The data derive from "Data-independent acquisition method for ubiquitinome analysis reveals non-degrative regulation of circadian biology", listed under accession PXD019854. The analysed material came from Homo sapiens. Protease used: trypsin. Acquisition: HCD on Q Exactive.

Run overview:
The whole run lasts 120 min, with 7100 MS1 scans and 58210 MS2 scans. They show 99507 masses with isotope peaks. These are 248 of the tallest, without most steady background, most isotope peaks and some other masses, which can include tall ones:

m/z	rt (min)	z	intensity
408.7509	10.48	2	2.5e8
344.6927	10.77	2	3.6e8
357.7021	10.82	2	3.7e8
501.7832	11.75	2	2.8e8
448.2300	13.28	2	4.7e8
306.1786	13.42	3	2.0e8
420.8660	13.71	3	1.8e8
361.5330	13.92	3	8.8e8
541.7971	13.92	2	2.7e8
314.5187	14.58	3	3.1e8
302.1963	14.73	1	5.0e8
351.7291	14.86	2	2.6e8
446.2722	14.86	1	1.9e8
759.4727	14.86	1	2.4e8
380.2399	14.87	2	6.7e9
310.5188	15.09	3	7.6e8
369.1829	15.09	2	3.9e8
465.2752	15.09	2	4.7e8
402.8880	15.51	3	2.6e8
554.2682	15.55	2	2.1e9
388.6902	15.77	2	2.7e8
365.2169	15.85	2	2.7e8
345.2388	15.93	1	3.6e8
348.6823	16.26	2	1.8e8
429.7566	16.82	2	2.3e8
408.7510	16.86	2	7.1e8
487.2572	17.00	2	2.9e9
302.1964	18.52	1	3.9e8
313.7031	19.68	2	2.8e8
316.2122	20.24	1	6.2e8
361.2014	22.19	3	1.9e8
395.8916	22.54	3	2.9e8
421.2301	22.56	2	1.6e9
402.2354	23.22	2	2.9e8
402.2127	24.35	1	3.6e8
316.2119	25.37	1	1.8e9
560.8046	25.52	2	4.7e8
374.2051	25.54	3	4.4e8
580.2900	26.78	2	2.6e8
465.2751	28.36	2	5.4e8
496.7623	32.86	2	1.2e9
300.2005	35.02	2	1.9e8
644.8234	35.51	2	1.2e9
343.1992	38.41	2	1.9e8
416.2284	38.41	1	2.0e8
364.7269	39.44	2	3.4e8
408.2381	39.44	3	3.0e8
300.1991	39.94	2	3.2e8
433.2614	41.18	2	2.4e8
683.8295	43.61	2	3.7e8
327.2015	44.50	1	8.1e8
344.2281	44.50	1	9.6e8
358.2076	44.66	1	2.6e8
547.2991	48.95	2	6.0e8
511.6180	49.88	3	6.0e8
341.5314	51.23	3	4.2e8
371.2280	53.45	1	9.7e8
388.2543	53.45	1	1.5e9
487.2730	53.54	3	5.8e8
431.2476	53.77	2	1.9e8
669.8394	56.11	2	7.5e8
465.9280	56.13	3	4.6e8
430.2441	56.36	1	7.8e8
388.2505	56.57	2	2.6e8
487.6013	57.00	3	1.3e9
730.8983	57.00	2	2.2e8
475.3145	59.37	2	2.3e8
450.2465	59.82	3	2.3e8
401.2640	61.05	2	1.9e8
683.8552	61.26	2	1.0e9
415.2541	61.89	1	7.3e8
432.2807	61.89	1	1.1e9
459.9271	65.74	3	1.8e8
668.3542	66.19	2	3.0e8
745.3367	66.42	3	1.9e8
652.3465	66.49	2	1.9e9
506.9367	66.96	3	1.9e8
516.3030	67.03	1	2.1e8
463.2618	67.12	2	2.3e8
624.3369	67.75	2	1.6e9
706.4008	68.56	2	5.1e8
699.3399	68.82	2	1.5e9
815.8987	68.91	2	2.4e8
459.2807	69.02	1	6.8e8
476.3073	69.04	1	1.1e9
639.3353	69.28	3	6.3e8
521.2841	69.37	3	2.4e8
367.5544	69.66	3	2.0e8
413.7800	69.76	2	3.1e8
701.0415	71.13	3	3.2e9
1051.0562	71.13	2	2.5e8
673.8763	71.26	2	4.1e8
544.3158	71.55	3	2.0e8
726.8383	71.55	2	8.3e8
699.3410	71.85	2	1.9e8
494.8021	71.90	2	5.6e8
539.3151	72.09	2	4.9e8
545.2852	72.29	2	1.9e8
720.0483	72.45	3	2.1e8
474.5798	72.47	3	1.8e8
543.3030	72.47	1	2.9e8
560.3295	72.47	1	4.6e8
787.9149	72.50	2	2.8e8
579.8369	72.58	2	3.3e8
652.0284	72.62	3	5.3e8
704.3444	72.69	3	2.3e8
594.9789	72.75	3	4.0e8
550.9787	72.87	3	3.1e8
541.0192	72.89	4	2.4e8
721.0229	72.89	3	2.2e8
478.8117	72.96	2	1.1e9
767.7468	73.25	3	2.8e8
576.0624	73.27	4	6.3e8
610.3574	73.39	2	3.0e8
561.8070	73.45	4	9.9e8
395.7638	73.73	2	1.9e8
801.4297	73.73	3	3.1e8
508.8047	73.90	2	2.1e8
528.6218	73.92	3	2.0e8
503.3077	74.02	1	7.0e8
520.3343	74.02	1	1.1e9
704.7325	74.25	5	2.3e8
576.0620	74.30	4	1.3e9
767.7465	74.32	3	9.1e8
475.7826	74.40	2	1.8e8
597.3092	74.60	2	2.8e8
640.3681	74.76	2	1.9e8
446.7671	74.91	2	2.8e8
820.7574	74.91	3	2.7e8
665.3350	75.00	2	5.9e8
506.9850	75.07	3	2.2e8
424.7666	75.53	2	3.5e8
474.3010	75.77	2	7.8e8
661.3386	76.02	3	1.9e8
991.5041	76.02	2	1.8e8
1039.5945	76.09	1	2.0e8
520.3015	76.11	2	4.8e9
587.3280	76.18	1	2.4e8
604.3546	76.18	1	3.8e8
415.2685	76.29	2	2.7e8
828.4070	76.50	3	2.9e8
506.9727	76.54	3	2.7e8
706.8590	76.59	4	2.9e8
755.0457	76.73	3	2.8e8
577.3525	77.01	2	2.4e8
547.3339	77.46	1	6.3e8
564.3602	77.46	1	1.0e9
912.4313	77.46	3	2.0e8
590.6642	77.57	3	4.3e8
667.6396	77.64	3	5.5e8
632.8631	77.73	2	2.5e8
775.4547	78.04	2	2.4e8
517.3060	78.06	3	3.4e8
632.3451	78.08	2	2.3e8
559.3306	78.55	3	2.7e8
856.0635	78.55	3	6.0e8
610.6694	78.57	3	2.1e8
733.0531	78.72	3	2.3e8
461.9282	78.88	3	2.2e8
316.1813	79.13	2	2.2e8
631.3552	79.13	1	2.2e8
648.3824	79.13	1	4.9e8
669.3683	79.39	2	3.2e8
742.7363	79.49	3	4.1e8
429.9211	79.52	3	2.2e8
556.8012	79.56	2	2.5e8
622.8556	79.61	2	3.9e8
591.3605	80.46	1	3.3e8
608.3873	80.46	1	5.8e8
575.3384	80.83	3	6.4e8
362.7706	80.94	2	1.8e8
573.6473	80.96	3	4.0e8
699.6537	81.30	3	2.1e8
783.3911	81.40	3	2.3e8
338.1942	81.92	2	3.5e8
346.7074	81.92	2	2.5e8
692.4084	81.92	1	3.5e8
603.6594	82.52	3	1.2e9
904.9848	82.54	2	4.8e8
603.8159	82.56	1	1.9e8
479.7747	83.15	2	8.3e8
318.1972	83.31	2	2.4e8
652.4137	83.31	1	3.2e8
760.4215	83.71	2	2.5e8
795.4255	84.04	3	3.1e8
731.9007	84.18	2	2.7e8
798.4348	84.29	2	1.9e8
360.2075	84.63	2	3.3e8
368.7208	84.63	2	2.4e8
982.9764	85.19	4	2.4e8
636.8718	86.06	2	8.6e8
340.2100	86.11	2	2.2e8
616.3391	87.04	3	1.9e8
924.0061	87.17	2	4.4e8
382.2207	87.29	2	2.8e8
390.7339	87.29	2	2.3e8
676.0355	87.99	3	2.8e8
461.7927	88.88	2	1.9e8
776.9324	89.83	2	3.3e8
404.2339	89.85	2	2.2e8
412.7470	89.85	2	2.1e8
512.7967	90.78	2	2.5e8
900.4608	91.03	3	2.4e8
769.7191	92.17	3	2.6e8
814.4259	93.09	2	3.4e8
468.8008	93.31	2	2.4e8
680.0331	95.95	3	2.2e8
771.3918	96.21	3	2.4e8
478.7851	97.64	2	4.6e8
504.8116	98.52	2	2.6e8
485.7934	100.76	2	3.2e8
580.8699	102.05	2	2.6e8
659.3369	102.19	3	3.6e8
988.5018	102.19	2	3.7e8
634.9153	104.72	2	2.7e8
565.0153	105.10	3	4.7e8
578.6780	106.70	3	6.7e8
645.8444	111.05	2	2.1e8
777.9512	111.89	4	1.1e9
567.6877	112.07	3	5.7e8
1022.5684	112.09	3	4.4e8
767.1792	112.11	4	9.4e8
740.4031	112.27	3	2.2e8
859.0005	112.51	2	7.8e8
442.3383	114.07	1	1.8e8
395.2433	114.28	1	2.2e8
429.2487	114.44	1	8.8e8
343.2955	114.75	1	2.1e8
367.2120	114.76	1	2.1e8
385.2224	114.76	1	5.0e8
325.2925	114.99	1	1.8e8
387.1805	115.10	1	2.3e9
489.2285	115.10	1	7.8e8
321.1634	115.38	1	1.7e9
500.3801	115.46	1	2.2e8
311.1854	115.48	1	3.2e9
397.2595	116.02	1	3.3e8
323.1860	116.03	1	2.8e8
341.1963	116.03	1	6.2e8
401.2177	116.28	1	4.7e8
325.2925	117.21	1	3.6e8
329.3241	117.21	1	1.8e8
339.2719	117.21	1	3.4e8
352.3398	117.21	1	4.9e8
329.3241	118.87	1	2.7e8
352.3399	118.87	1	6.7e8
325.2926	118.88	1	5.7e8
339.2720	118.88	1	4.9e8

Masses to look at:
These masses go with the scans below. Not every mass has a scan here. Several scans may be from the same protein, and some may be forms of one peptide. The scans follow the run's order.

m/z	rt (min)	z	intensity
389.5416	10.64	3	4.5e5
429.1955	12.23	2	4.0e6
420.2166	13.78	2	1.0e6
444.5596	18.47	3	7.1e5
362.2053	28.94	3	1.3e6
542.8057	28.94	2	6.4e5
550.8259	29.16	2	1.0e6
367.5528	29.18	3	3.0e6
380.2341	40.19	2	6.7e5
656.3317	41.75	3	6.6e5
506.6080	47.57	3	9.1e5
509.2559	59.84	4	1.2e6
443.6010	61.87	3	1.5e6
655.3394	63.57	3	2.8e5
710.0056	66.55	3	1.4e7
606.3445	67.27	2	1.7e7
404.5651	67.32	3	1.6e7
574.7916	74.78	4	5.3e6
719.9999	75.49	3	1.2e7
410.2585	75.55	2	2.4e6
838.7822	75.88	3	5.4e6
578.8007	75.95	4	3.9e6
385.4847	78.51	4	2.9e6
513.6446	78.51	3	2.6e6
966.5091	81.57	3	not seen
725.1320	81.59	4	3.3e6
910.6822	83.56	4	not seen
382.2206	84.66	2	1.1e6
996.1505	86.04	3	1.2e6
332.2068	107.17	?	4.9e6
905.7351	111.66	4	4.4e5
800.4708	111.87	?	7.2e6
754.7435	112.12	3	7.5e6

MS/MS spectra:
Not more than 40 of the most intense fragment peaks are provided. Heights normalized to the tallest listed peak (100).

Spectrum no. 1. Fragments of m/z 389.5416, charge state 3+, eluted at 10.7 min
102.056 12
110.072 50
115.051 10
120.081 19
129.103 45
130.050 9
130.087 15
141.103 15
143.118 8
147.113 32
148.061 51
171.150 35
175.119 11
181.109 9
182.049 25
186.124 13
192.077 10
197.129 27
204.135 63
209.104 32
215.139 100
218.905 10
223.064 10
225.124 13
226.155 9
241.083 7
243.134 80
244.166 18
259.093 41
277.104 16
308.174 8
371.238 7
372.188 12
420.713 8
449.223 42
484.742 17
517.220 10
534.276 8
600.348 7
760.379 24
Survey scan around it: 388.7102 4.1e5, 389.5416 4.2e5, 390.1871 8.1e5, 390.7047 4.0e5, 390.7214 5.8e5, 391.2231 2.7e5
Top candidate: VVAHC[Carbamidomethyl]NK[GG]PK, probability 0.99
Fragment assignments: imm H 110.07, y1-H2O 129.10, y1-NH3 130.09, y1 147.11, a2 171.15, y2-H2O 226.16, y2 244.17, int VAH 308.17, y6(2+) 449.22, y7(2+) 484.74, int C[Carbamidomethyl]NK[GG] 517.22, y8(2+) 534.28, y4 600.35, y5 760.38

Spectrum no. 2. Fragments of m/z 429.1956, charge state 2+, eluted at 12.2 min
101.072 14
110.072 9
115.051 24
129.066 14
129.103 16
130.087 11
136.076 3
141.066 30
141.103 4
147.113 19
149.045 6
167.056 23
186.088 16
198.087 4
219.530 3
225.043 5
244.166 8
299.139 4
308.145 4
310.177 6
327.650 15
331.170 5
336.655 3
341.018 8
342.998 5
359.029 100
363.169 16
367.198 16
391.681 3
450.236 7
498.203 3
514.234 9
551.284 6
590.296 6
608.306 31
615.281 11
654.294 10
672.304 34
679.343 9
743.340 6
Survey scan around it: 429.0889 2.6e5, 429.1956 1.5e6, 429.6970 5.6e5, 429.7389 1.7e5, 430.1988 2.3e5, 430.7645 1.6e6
Top candidate: GGAGTM[Oxidation]GYK, probability 0.99
Fragment assignments: b2 115.05, y1-H2O 129.10, y1-NH3 130.09, imm Y 136.08, y1 147.11, b3 186.09, y5-H2O(2+) 299.14, y5(2+) 308.15, y2 310.18, y6-H2O(2+) 327.65, y6(2+) 336.66, y7-H2O(2+) 363.17, y3 367.20, y8-H2O(2+) 391.68, y4-CH4SO 450.24, y4 514.23, y5-CH4SO 551.28, y6-CH4SO 608.31, y5 615.28, y6-H2O 654.29, y6 672.30, y7-CH4SO 679.34, y7 743.34

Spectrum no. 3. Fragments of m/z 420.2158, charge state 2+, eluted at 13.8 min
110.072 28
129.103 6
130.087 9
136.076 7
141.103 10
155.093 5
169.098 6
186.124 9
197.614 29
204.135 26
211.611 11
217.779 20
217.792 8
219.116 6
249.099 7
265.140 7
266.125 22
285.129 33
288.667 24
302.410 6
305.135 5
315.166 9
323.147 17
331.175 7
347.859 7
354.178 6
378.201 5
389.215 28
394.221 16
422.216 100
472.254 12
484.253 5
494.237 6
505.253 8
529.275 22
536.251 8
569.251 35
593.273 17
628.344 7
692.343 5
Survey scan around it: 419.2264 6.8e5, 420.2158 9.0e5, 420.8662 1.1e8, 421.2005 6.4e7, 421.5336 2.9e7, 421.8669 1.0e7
Top candidate: unknown

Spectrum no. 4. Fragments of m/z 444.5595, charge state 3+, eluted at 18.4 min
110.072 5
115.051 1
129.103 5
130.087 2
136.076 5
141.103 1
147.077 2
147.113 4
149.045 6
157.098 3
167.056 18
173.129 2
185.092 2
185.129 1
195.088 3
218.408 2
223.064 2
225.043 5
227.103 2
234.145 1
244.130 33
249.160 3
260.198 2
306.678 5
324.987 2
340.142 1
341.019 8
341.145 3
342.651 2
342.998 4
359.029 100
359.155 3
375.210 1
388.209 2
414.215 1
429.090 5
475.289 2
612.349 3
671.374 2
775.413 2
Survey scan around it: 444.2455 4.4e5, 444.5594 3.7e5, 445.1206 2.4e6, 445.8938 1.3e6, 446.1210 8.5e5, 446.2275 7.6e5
Top candidate: SPSK[GG]M[Oxidation]PEINAK, probability 0.25; alternatively GGRGGGDRGGFGPGK, probability 0.05
Fragment assignments, assuming the first: y1-H2O 129.10, y1-NH3 130.09, y1 147.11, a2 157.10, b2 185.09, a3 244.13, y6 671.37

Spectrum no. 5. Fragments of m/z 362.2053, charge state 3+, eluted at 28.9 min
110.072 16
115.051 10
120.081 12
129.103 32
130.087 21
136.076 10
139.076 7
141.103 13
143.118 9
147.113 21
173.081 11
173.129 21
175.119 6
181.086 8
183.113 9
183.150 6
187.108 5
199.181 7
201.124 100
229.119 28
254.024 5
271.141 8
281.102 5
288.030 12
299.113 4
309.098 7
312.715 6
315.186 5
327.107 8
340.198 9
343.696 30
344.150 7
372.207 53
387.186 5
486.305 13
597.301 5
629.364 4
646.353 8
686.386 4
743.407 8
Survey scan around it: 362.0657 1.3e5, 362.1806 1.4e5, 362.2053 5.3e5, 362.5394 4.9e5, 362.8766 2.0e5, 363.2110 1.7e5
Top candidate: DLLPK[GG]QEK, probability 0.99
Fragment assignments: y1-H2O 129.10, y1-NH3 130.09, y1 147.11, a2 201.12, b2 229.12, int PK[GG] 340.20, y5(2+) 372.21, y3-NH3 387.19, int PK[GG]QE 597.30, y4 646.35, y5 743.41

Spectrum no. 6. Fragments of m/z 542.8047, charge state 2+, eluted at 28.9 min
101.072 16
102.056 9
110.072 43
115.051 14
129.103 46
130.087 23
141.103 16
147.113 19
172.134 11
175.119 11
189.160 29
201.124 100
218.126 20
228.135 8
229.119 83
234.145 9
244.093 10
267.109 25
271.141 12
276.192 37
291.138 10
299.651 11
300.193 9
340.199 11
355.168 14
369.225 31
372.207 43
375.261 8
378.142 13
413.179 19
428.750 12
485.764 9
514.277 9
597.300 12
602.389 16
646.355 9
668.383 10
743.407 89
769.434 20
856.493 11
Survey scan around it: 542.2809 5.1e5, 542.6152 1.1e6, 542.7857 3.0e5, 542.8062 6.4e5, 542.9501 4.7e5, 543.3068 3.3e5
Same neutral mass as scan 5, in a different charge state and at about the same time. Shared peaks include that scan's b2, y1, y4, y5 and y5(2+).
Top candidate: DLLPK[GG]QEK, probability 0.98
Fragment assignments: imm Q 101.07, imm E 102.06, y1-H2O 129.10, y1-NH3 130.09, y1 147.11, a2 201.12, b2 229.12, int PK[GG] 340.20, y5(2+) 372.21, y6(2+) 428.75, int PK[GG]QE 597.30, y4 646.36, y5 743.41, y6 856.49

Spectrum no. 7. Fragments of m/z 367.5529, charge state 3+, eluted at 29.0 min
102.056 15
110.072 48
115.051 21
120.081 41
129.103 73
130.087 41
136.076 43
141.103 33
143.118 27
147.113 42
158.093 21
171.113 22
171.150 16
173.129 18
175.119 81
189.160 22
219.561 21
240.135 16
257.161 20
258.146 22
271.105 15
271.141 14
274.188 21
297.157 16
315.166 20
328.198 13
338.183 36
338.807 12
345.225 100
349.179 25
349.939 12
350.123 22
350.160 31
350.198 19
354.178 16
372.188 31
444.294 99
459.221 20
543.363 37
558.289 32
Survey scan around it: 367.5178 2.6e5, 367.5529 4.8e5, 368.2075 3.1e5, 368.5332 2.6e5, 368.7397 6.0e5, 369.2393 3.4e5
Top candidate: K[GG]ESVVVAVR, probability 0.99
Fragment assignments: imm E 102.06, y1-NH3 158.09, y1 175.12, y2-NH3 257.16, y2 274.19, y3-NH3 328.20, y3 345.23, b2-H2O 354.18, b2 372.19, y4 444.29, b3 459.22, y5 543.36, b4 558.29

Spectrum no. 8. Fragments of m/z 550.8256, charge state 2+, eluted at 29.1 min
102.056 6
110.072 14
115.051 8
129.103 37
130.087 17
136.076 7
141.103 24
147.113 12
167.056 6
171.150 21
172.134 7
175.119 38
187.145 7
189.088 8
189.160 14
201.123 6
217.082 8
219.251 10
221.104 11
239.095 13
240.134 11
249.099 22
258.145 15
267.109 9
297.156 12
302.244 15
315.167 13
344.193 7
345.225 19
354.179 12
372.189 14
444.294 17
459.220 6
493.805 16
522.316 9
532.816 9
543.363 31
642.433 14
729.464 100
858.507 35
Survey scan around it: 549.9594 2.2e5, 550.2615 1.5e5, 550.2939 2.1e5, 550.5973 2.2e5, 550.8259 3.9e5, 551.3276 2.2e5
The same neutral mass as scan 7, at another charge and at about the same time. The peaks in common include scan 7's b2, b3, y1, y3, y4 and y5.
Top candidate: K[GG]ESVVVAVR, probability 0.99
Fragment assignments: imm E 102.06, y1 175.12, int ES-CO 189.09, int ES 217.08, a2 344.19, y3 345.23, b2-H2O 354.18, b2 372.19, y4 444.29, b3 459.22, y5 543.36, y6 642.43, y7 729.46, y8 858.51

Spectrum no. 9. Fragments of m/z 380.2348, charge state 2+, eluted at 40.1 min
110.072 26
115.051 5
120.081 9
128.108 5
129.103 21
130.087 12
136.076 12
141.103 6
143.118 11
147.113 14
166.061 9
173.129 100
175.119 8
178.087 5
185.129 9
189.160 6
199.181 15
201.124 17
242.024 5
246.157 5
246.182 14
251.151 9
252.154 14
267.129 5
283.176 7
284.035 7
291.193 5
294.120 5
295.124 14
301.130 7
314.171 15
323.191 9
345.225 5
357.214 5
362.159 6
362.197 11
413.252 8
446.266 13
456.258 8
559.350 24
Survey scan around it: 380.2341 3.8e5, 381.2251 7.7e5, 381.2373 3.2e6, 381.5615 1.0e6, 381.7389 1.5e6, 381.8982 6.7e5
Top candidate: VTIAEVK, probability 0.45
Fragment assignments: y1-H2O 129.10, y1-NH3 130.09, y1 147.11, a2 173.13, int IA 185.13, b2 201.12, y2 246.18, int IAE 314.17, y3-H2O 357.21, y4 446.27, y5 559.35

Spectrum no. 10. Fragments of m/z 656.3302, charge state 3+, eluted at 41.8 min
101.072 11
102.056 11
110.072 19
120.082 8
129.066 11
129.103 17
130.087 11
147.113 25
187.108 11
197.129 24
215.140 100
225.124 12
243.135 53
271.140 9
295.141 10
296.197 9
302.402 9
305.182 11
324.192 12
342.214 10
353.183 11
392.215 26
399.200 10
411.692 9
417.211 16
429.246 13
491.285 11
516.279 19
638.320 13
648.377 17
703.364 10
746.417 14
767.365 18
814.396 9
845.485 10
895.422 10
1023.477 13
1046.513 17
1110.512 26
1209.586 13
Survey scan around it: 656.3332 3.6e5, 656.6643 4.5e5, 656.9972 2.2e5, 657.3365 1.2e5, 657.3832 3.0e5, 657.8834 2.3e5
Top candidate: ELVSSK[GG]VSGAQEM[Oxidation]VSSAK, probability 0.99
Fragment assignments: imm Q 101.07, a1 102.06, int GA 129.07, y1-H2O 129.10, y1-NH3 130.09, y1 147.11, int VS 187.11, a2 215.14, b2-H2O 225.12, b2 243.14, y3 305.18, b3-H2O 324.19, int K[GG]V 342.21, y4 392.22, int SSK[GG]-H2O 399.20, int SSK[GG] 417.21, b7(2+) 429.25, y5 491.29, int VSSK[GG] 516.28, y6 638.32, y7-CH4SO 703.36, y7 767.37, y8 895.42, y10 1023.48, y11-CH4SO 1046.51, y11 1110.51, y12 1209.59

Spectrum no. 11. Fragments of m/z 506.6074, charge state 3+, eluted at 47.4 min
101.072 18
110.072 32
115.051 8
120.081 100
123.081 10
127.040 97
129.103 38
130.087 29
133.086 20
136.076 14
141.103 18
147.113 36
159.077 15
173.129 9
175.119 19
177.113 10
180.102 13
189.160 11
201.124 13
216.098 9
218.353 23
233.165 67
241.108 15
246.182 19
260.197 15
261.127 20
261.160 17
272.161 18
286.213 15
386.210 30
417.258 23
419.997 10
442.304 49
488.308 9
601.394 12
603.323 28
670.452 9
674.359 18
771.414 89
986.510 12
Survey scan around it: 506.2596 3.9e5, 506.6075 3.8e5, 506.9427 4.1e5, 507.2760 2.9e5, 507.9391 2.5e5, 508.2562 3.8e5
Top candidate: LFSALSQPAGEK[GG]R, probability 0.99
Fragment assignments: imm Q 101.07, imm F 120.08, y1 175.12, a2 233.17, b2 261.16, int SAL 272.16, y6(2+) 386.21, y2 417.26, y4 603.32, y5 674.36, y6 771.41, y8 986.51

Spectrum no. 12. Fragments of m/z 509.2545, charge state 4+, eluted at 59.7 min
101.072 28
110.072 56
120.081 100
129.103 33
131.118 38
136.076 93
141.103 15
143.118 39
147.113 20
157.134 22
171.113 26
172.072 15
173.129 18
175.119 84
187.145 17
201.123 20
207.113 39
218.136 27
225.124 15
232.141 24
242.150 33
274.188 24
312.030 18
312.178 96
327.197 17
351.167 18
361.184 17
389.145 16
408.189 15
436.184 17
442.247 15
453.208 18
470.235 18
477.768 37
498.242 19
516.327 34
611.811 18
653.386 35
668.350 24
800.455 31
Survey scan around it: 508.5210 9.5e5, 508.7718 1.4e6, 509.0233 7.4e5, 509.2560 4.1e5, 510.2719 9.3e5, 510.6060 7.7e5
Top candidate: LGQNGLDNGFAM[Oxidation]FHK[GG]VR, probability 0.99
Fragment assignments: imm Q 101.07, imm H 110.07, imm F 120.08, a2 143.12, b2 171.11, int NG 172.07, y1 175.12, y2 274.19, y4(2+) 327.20, b5-NH3 453.21, b5 470.24, y3 516.33, y9(2+) 611.81, y4 653.39, y5 800.46

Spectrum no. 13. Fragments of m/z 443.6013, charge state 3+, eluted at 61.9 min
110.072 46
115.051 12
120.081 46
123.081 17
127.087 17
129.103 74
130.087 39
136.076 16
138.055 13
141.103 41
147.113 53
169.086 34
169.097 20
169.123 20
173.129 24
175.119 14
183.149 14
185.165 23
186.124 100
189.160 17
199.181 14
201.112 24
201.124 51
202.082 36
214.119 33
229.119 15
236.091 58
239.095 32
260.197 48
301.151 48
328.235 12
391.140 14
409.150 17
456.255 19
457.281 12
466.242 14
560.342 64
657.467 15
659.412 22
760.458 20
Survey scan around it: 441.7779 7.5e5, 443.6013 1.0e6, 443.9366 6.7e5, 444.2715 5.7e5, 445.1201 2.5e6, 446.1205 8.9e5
Top candidate: NVK[GG]LTVSNVLK, probability 0.99
Fragment assignments: y1-H2O 129.10, y1-NH3 130.09, y1 147.11, a2 186.12, b2 214.12, y2 260.20, int VSN 301.15, b3 456.26, int K[GG]LT 457.28, y5 560.34, y6 659.41, y7 760.46

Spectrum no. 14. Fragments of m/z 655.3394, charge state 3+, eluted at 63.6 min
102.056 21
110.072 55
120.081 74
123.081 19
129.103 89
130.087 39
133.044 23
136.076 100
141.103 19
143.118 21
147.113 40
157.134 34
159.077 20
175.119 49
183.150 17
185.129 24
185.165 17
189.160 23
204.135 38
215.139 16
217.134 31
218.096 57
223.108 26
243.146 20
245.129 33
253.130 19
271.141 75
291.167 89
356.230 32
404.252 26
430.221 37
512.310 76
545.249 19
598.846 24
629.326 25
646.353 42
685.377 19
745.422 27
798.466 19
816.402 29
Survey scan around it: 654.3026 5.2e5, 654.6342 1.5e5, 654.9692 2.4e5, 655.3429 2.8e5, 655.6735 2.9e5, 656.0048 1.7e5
Top candidate: LK[GG]PFLGSSDC[Carbamidomethyl]VNQISGK, probability 0.90
Fragment assignments: imm F 120.08, y1-H2O 129.10, y1-NH3 130.09, imm C(cam) 133.04, y1 147.11, y2 204.14, y3 291.17, b2 356.23, y4 404.25, y10-H2O(2+) 545.25, y6-NH3 629.33, y6 646.35, y7 745.42

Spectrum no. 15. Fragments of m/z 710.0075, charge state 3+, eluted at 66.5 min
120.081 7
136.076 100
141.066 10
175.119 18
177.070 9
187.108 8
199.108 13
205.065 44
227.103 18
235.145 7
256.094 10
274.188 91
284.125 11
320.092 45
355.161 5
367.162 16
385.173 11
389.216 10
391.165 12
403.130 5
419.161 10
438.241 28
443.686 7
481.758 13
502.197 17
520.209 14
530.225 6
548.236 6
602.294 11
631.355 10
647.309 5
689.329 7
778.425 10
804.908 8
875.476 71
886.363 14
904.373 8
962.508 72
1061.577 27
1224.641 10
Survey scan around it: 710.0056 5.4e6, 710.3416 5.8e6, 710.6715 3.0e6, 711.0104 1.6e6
Top candidate: M[Oxidation]GDVTPEGTYVSPFK[GG]DVR, probability 0.99
Fragment assignments: imm F 120.08, imm Y 136.08, b2-CH4SO 141.07, y1 175.12, a2 177.07, int VS 187.11, int TP 199.11, b2 205.07, int PE 227.10, b3-CH4SO 256.09, y2 274.19, int PEG 284.13, b3 320.09, b4-CH4SO 355.16, int TPEG 385.17, y3 389.22, a4 391.17, b4 419.16, y6(2+) 438.24, y7(2+) 481.76, b5-H2O 502.20, b5 520.21, int PEGTY 548.24, int PFK[GG]D 602.29, y4 631.36, int PEGTYV 647.31, y5 778.43, y13(2+) 804.91, y6 875.48, b9-H2O 886.36, b9 904.37, y7 962.51, y8 1061.58, y9 1224.64

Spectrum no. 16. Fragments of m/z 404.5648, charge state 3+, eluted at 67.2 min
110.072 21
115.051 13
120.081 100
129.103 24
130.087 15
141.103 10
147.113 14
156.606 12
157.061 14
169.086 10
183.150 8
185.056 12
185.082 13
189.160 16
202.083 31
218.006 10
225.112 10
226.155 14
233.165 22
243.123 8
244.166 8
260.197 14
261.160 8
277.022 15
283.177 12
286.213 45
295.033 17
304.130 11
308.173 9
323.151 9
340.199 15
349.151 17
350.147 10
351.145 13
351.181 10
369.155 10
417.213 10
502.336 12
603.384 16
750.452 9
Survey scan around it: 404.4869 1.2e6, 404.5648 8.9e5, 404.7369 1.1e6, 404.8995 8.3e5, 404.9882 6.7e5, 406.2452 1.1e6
Top candidate: SNFLFTK[GG]LK, probability 0.99
Fragment assignments: imm F 120.08, y1-H2O 129.10, y1-NH3 130.09, y1 147.11, b2-NH3 185.06, b2 202.08, y2 260.20, b3 349.15, y3 502.34, y4 603.38, y5 750.45

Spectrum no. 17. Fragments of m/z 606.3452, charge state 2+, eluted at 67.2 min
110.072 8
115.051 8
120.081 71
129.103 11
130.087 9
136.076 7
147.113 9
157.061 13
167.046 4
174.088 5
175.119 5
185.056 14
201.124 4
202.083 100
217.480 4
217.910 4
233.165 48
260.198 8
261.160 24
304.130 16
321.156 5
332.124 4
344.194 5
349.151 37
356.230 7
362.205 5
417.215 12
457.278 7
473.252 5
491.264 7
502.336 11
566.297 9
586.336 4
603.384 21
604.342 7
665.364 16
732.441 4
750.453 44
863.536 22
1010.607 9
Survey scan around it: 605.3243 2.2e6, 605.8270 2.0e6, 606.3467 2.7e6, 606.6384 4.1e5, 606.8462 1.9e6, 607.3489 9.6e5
Same neutral mass as scan 16, at another charge and at about the same time. Recurring here: that scan's b2, b3, y1, y2, y3, y4 and y5.
Top candidate: SNFLFTK[GG]LK, probability 0.99
Fragment assignments: imm F 120.08, y1-H2O 129.10, y1-NH3 130.09, y1 147.11, a2 174.09, b2-NH3 185.06, b2 202.08, int FL-CO 233.17, y2 260.20, int FL 261.16, a3 321.16, b3-NH3 332.12, int TK[GG] 344.19, b3 349.15, int K[GG]L 356.23, int TK[GG]L 457.28, int FTK[GG]-H2O 473.25, int FTK[GG] 491.26, y3 502.34, y4 603.38, y5-H2O 732.44, y5 750.45, y6 863.54, y7 1010.61

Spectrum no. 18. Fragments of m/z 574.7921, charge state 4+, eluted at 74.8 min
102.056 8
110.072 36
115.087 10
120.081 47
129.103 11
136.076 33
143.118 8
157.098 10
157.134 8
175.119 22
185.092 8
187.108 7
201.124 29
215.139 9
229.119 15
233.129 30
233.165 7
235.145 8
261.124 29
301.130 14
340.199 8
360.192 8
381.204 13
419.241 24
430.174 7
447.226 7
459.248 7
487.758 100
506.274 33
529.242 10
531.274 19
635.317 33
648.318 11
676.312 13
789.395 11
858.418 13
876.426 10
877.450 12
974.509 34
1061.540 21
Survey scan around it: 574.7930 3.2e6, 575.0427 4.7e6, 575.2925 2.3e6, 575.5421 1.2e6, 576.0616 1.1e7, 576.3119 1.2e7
Top candidate: VEYHFLSPYVSPK[GG]ESPFR, probability 0.99
Fragment assignments: imm E 102.06, imm H 110.07, imm F 120.08, imm Y 136.08, int SP-CO 157.10, y1 175.12, int SP 185.09, int VS 187.11, a2 201.12, b2 229.12, int PY-CO 233.13, int PY 261.12, int YH 301.13, int PK[GG] 340.20, int PYV 360.19, y3 419.24, int EYH 430.17, int SPYV 447.23, y7(2+) 487.76, y4 506.27, b4 529.24, y8(2+) 531.27, y5 635.32, a5 648.32, b5 676.31, b6 789.40, b7-H2O 858.42, b7 876.43, y6 877.45, y7 974.51, y8 1061.54

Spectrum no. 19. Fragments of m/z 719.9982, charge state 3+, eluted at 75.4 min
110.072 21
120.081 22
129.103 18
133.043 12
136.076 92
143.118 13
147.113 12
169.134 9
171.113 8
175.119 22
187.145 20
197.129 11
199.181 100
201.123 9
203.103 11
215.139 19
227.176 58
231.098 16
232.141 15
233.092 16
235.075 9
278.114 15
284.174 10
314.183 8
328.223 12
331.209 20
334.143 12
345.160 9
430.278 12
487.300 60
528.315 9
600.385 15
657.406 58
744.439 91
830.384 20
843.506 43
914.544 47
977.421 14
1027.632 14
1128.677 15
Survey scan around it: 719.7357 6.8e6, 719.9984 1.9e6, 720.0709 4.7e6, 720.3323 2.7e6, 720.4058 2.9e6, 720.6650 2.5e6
Top candidate: YNSM[Oxidation]VLIC[Carbamidomethyl]ALM[Oxidation]GSEC[Carbamidomethyl]LHK, probability 0.90
Fragment assignments: imm H 110.07, y1-H2O 129.10, imm C(cam) 133.04, imm Y 136.08, y1 147.11, b2 278.11, y2 284.17, y7 830.38, y8 977.42

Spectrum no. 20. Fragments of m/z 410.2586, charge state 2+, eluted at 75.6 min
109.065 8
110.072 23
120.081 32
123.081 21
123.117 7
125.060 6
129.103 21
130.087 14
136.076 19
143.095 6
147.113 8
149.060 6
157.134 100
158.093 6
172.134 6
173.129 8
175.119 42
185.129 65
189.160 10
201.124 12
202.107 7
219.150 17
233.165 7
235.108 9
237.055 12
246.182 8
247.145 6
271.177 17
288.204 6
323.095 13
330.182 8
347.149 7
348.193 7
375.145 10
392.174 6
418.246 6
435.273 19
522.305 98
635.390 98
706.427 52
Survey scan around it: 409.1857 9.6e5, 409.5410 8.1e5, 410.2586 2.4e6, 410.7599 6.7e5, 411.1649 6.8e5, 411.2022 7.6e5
Top candidate: LAISFLR, probability 0.95
Fragment assignments: imm F 120.08, a2 157.13, y1-NH3 158.09, int IS-CO 173.13, y1 175.12, b2 185.13, int IS 201.12, int SF 235.11, y2-NH3 271.18, y2 288.20, int ISF-H2O 330.18, int ISF 348.19, y3-NH3 418.25, y3 435.27, y4 522.31, y5 635.39, y6 706.43

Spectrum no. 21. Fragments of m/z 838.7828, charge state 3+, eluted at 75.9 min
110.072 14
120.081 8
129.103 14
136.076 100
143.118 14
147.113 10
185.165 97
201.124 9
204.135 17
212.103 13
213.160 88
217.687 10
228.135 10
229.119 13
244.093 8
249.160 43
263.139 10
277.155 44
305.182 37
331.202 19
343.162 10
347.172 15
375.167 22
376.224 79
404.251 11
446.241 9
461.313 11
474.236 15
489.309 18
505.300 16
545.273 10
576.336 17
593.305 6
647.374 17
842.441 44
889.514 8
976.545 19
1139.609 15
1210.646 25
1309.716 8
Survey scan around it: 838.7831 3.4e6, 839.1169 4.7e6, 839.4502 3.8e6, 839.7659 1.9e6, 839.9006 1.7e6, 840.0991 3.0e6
Top candidate: LVYLVENPGGYVAYSK[GG]AATVTGK, probability 0.99
Fragment assignments: y1-H2O 129.10, imm Y 136.08, y1 147.11, a2 185.17, int TV 201.12, y2 204.14, int NP 212.10, b2 213.16, int VE 229.12, int EN 244.09, int YL-CO 249.16, int VY 263.14, int YL 277.16, y3 305.18, int VEN 343.16, int PGGY 375.17, b3 376.22, y4 404.25, a4 461.31, int PGGYV 474.24, b4 489.31, y5 505.30, int PGGYVA 545.27, y6 576.34, y7 647.37, y16(2+) 842.44, y8 889.51, y9 976.55, y10 1139.61, y11 1210.65, y12 1309.72

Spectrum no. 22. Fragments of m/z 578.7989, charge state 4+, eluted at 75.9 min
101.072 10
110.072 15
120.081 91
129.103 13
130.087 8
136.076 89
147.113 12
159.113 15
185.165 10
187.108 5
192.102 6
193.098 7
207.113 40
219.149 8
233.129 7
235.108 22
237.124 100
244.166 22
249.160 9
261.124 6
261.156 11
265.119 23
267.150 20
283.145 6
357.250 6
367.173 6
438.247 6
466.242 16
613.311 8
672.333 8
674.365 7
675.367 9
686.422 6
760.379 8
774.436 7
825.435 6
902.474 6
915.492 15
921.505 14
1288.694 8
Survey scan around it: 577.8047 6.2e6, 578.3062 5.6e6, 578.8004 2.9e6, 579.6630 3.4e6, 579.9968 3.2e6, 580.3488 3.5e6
Top candidate: TYFFGATHVPYLGGDSK[GG]LPK, probability 0.90
Fragment assignments: imm H 110.07, imm F 120.08, y1-H2O 129.10, y1-NH3 130.09, imm Y 136.08, y1 147.11, int PY-CO 233.13, a2 237.12, y2 244.17, int PY 261.12, b2 265.12, y3 357.25, int GATH 367.17, y5 686.42, y8 915.49, y11 1288.69

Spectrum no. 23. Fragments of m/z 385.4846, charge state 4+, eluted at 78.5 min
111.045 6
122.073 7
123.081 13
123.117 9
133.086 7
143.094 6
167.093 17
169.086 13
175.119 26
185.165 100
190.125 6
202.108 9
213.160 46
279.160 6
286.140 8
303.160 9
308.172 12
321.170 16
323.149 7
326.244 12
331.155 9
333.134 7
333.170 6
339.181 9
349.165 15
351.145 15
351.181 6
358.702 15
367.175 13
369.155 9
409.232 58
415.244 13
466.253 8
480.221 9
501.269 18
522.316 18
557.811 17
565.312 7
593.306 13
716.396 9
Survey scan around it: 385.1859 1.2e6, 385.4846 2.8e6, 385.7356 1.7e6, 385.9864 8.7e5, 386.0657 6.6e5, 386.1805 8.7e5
Top candidate: LVLVLGDLH[Carbamidomethyl]IPHR, probability 0.90
Fragment assignments: y1 175.12, a2 185.17, b2 213.16, int LGD 286.14, int LH[Carbamidomethyl] 308.17, b3 326.24, y5(2+) 358.70, y3 409.23, y6(2+) 415.24, int GDLH[Carbamidomethyl] 480.22, y8(2+) 501.27, y4 522.32, y9(2+) 557.81, y5 716.40

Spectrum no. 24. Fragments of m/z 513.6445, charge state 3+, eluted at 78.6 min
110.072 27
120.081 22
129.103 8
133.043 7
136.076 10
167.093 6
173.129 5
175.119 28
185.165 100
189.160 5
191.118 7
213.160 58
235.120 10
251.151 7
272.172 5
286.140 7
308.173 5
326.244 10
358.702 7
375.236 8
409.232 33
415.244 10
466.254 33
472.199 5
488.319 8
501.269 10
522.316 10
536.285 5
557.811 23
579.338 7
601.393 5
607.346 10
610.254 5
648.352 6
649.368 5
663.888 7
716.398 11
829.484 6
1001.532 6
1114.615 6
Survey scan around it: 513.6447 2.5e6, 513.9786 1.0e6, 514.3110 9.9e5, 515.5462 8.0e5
Top candidate: LVLVLGDLHIPH[Carbamidomethyl]R, probability 0.35; alternatively LVLVLGDLH[Carbamidomethyl]IPHR, probability 0.35
Fragment assignments, assuming the first: imm H 110.07, y1 175.12, a2 185.17, b2 213.16, int LH 251.15, int LGD 286.14, b3 326.24, y5(2+) 358.70, y6(2+) 415.24, y3 466.25, y8(2+) 501.27, y9(2+) 557.81, y4 579.34, y10(2+) 607.35, y11(2+) 663.89, y5 716.40, y6 829.48, y8 1001.53, y9 1114.62

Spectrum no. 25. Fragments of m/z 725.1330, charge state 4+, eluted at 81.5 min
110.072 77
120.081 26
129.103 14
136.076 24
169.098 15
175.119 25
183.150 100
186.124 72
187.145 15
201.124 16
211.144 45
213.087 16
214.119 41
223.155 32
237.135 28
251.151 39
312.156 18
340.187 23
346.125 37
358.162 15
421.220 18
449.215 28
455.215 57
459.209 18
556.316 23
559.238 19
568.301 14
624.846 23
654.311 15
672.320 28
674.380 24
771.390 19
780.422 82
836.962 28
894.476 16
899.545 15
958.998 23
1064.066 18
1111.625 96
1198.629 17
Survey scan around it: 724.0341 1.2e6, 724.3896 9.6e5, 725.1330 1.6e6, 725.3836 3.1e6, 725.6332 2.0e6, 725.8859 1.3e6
Top candidate: NVTEDLVPIEDIPDVHPDLQK[GG]QLR, probability 0.99
Fragment assignments: imm H 110.07, y1 175.12, int PI-CO 183.15, a2 186.12, int VT 201.12, int PI 211.14, int PD 213.09, b2 214.12, int VH 237.14, int PDV 312.16, int PIE 340.19, int TED 346.13, int EDL 358.16, int PDVH 449.22, int PIED 455.22, int TEDL 459.21, y8(2+) 556.32, b5 559.24, int PIEDI 568.30, y9(2+) 624.85, b6-H2O 654.31, b6 672.32, y10(2+) 674.38, b7 771.39, y12(2+) 780.42, y13(2+) 836.96, y14(2+) 894.48, y6 899.55, y15(2+) 959.00, y17(2+) 1064.07, y8 1111.63

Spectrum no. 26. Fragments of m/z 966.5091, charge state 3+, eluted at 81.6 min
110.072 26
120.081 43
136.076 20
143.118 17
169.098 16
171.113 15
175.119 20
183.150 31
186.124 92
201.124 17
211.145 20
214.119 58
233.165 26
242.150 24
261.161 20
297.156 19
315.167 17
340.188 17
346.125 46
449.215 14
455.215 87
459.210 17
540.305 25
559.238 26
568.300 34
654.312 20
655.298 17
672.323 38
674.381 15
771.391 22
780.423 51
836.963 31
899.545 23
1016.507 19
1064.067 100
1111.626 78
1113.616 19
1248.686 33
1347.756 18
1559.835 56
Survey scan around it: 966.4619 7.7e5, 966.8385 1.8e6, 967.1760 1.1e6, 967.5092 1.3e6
Same neutral mass as scan 25, in a different charge state and at about the same time. Shared peaks include scan 25's b7, y1, y6, y8, y10(2+), y12(2+), y13(2+) and y17(2+).
Top candidate: NVTEDLVPIEDIPDVHPDLQK[GG]QLR, probability 0.99
Fragment assignments: imm H 110.07, y1 175.12, int PI-CO 183.15, a2 186.12, int VT 201.12, int PI 211.15, b2 214.12, int LQ 242.15, b3-H2O 297.16, b3 315.17, int PIE 340.19, int TED 346.13, int PDVH 449.22, int PIED 455.22, int TEDL 459.21, b5 559.24, int PIEDI 568.30, b6-H2O 654.31, b6-NH3 655.30, b6 672.32, y10(2+) 674.38, b7 771.39, y12(2+) 780.42, y13(2+) 836.96, y6 899.55, y17(2+) 1064.07, y8 1111.63, y9 1248.69, y10 1347.76, y12 1559.84

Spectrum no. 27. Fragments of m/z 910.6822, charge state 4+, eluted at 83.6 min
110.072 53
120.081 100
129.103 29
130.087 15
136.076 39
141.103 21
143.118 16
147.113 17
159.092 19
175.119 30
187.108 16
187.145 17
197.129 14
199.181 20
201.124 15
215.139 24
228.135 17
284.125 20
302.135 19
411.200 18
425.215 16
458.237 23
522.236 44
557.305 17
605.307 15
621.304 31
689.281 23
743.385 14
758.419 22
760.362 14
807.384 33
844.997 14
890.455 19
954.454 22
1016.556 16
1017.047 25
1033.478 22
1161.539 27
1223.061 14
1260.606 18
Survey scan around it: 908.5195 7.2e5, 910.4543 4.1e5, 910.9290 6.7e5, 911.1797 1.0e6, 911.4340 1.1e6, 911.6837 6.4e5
Top candidate: TTAHYDPATEEFIIHSPDFEAAK[GG]FWVGNM[Oxidation]GK, probability 0.60
Fragment assignments: imm H 110.07, imm F 120.08, y1-H2O 129.10, y1-NH3 130.09, imm Y 136.08, y1 147.11, imm W 159.09, y2-NH3 187.11, int DPA 284.13, int ATE 302.14, b4 411.20, y5-CH4SO 458.24, y5 522.24, y6-CH4SO 557.31, y6 621.30, y7-CH4SO 743.39, y7 807.38, y8-CH4SO 890.46, y8 954.45

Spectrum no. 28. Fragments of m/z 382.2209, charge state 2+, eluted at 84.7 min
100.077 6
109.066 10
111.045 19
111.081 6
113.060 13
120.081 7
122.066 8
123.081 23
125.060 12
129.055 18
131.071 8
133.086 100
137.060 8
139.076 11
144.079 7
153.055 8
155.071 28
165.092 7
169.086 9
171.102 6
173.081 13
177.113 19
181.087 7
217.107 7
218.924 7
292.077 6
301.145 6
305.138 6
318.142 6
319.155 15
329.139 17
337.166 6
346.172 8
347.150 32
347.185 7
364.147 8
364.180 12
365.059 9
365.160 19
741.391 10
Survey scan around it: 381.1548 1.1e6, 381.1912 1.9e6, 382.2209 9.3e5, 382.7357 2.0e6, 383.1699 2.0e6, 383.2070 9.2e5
Top candidate: no confident match

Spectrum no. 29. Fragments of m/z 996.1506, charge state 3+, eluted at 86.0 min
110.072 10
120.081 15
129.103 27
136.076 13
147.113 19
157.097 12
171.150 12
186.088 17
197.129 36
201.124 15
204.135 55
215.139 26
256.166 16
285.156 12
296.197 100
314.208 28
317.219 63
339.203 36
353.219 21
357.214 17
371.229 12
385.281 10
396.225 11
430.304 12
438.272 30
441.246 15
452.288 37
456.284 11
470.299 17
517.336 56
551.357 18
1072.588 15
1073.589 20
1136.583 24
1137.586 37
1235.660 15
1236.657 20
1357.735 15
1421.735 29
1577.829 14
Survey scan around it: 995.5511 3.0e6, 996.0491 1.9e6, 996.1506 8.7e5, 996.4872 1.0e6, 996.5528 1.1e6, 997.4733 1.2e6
Top candidate: M[Oxidation]TC[Carbamidomethyl]QEFIANLQGVNEGVDFSKDLLK[GG], probability 0.50
Fragment assignments: imm F 120.08, y2-NH3 357.21, y3-NH3 470.30, y10 1235.66, y10 M+1 1236.66, y13 1577.83
Likely also present: ITVVGVGQVGM[Oxidation]AC[Carbamidomethyl]AISILGK, charge 2, m/z 995.05; its peaks: y1 147.11, y2 204.14, b2 215.14, b3 314.21, y3 317.22, y4 430.30, y5 517.34, y11 1136.58

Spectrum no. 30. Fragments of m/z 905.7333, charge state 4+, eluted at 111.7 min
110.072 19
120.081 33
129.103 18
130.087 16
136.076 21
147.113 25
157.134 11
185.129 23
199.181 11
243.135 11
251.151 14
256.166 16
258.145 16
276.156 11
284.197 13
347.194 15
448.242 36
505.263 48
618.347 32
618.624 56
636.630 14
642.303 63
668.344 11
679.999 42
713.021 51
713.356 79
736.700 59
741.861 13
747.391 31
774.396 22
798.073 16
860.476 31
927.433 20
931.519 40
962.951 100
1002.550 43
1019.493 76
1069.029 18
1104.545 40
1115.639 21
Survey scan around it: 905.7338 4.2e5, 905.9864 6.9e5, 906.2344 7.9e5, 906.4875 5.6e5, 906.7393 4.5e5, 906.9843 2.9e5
Top candidate: HLVTM[Oxidation]ATSEHVIM[Oxidation]QNEALVALALIAALELGTAEK, probability 0.99
Fragment assignments: imm H 110.07, y1-H2O 129.10, y1-NH3 130.09, y1 147.11, int AL-CO 157.13, int AL 185.13, int LE 243.14, b2 251.15, int ALA 256.17, y2-H2O 258.15, y2 276.16, int ALV 284.20, y3 347.19, y4 448.24, y5 505.26, y6 618.35, b16(3+) 618.62, b17(3+) 642.30, b12(2+) 668.34, b18(3+) 680.00, b19(3+) 713.02, b19(3+) M+1 713.36, b20(3+) 736.70, b13(2+) 741.86, y7 747.39, b21(3+) 774.40, b22(3+) 798.07, y8 860.48, b16(2+) 927.43, y9 931.52, b17(2+) 962.95, y10 1002.55, b18(2+) 1019.49, b19(2+) 1069.03, b20(2+) 1104.55, y11 1115.64

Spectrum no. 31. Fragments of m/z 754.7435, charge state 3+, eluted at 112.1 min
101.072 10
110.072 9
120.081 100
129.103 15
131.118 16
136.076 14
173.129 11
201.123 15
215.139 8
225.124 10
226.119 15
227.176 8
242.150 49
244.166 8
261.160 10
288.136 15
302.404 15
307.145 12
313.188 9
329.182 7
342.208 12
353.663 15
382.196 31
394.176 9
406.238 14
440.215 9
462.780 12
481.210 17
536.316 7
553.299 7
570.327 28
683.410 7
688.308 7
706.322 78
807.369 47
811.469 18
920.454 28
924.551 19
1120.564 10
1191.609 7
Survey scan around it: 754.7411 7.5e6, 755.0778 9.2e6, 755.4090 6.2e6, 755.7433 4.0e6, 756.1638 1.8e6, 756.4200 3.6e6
Top candidate: IQASGILQLFASLLTPQSSC[Carbamidomethyl]K, probability 0.99
Fragment assignments: imm Q 101.07, imm F 120.08, y1-H2O 129.10, int SL-CO 173.13, int SL 201.12, int LT 215.14, b2-NH3 225.12, int PQ 226.12, int IL 227.18, b2 242.15, int LF 261.16, y2 307.15, b3 313.19, int ASGI 329.18, y6(2+) 353.66, y3 394.18, b5-NH3 440.22, y4 481.21, b6-NH3 553.30, b6 570.33, b7 683.41, y6-H2O 688.31, y6 706.32, y7 807.37, b8 811.47, y8 920.45, b9 924.55, y10 1120.56, y11 1191.61

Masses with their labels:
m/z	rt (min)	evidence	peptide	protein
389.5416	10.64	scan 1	VVAHC[Carbamidomethyl]NK[GG]PK	DAGLB
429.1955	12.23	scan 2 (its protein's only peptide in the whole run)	GGAGTM[Oxidation]GYK	LIAT1 (rests on one peptide)
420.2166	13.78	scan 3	unlabelled	-
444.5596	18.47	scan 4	SPSK[GG]M[Oxidation]PEINAK (only a guess)	HERPUD1, if the peptide is right
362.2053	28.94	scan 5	DLLPK[GG]QEK	HERPUD1
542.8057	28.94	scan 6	DLLPK[GG]QEK	HERPUD1
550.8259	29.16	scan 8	K[GG]ESVVVAVR	DAGLB
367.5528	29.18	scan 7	K[GG]ESVVVAVR	DAGLB
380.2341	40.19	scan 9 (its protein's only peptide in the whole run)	VTIAEVK (only a guess)	TFAP2D, if the peptide is right (rests on one peptide)
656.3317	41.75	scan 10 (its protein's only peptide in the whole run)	ELVSSK[GG]VSGAQEM[Oxidation]VSSAK	PLIN3 (rests on one peptide)
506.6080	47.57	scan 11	LFSALSQPAGEK[GG]R	DNAAF9
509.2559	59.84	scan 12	LGQNGLDNGFAM[Oxidation]FHK[GG]VR	ACOX3
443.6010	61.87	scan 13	NVK[GG]LTVSNVLK	TFRC
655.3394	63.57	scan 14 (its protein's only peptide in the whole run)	LK[GG]PFLGSSDC[Carbamidomethyl]VNQISGK	OSBPL8 (rests on one peptide)
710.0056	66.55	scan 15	M[Oxidation]GDVTPEGTYVSPFK[GG]DVR	ACOX3
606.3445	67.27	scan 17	SNFLFTK[GG]LK	EPAS1
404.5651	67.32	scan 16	SNFLFTK[GG]LK	EPAS1
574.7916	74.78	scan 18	VEYHFLSPYVSPK[GG]ESPFR	TFRC
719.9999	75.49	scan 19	YNSM[Oxidation]VLIC[Carbamidomethyl]ALM[Oxidation]GSEC[Carbamidomethyl]LHK	RAP1GDS1
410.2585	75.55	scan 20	LAISFLR	EPAS1
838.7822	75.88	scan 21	LVYLVENPGGYVAYSK[GG]AATVTGK	TFRC
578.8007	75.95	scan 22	TYFFGATHVPYLGGDSK[GG]LPK	DNAAF9
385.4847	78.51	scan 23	LVLVLGDLH[Carbamidomethyl]IPHR	VPS29
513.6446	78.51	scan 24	LVLVLGDLHIPH[Carbamidomethyl]R (only a guess)	VPS29, if the peptide is right
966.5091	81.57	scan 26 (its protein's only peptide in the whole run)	NVTEDLVPIEDIPDVHPDLQK[GG]QLR	DDX51 (rests on one peptide)
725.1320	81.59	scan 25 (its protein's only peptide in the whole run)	NVTEDLVPIEDIPDVHPDLQK[GG]QLR	DDX51 (rests on one peptide)
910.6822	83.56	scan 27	TTAHYDPATEEFIIHSPDFEAAK[GG]FWVGNM[Oxidation]GK (uncertain)	ACOX3, if the peptide is right
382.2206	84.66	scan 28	unlabelled	-
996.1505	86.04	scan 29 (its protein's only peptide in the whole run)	M[Oxidation]TC[Carbamidomethyl]QEFIANLQGVNEGVDFSKDLLK[GG] (uncertain)	PSD3, if the peptide is right (rests on one peptide)
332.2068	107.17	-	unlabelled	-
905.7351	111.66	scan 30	HLVTM[Oxidation]ATSEHVIM[Oxidation]QNEALVALALIAALELGTAEK	RAP1GDS1
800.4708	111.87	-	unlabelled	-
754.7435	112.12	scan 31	IQASGILQLFASLLTPQSSC[Carbamidomethyl]K	RAP1GDS1

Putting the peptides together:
- Scans 1, 7 and 8: 2 peptides of Diacylglycerol lipase-beta (DAGLB, Q8NCG7). These scans cover residues 366-374 and 515-523 of its 672 residues.
- Scans 11 and 22: 2 peptides of Dynein axonemal assembly factor 9 (DNAAF9, Q5TEA3). These scans cover residues 343-362 and 680-692 of its 1177 residues.
- Scans 12 and 15: 2 peptides of Peroxisomal acyl-coenzyme A oxidase 3 (ACOX3, O15254). These scans cover residues 251-267 and 277-294 of its 700 residues. Scan 27 may belong here too.
- Scans 13, 18 and 21: 3 peptides of Transferrin receptor protein 1 (TFRC, P02786). These scans cover residues 209-231, 372-382 and 681-698 of its 760 residues.
- Scans 16, 17 and 20: 2 peptides of Endothelial PAS domain-containing protein 1 (EPAS1, Q99814). These scans cover residues 59-65 and 386-394 of its 870 residues.
- Scans 19, 30 and 31: 3 peptides of Rap1 GTPase-GDP dissociation stimulator 1 (RAP1GDS1, P52306). These scans cover residues 45-65, 494-527 and 553-570 of its 607 residues.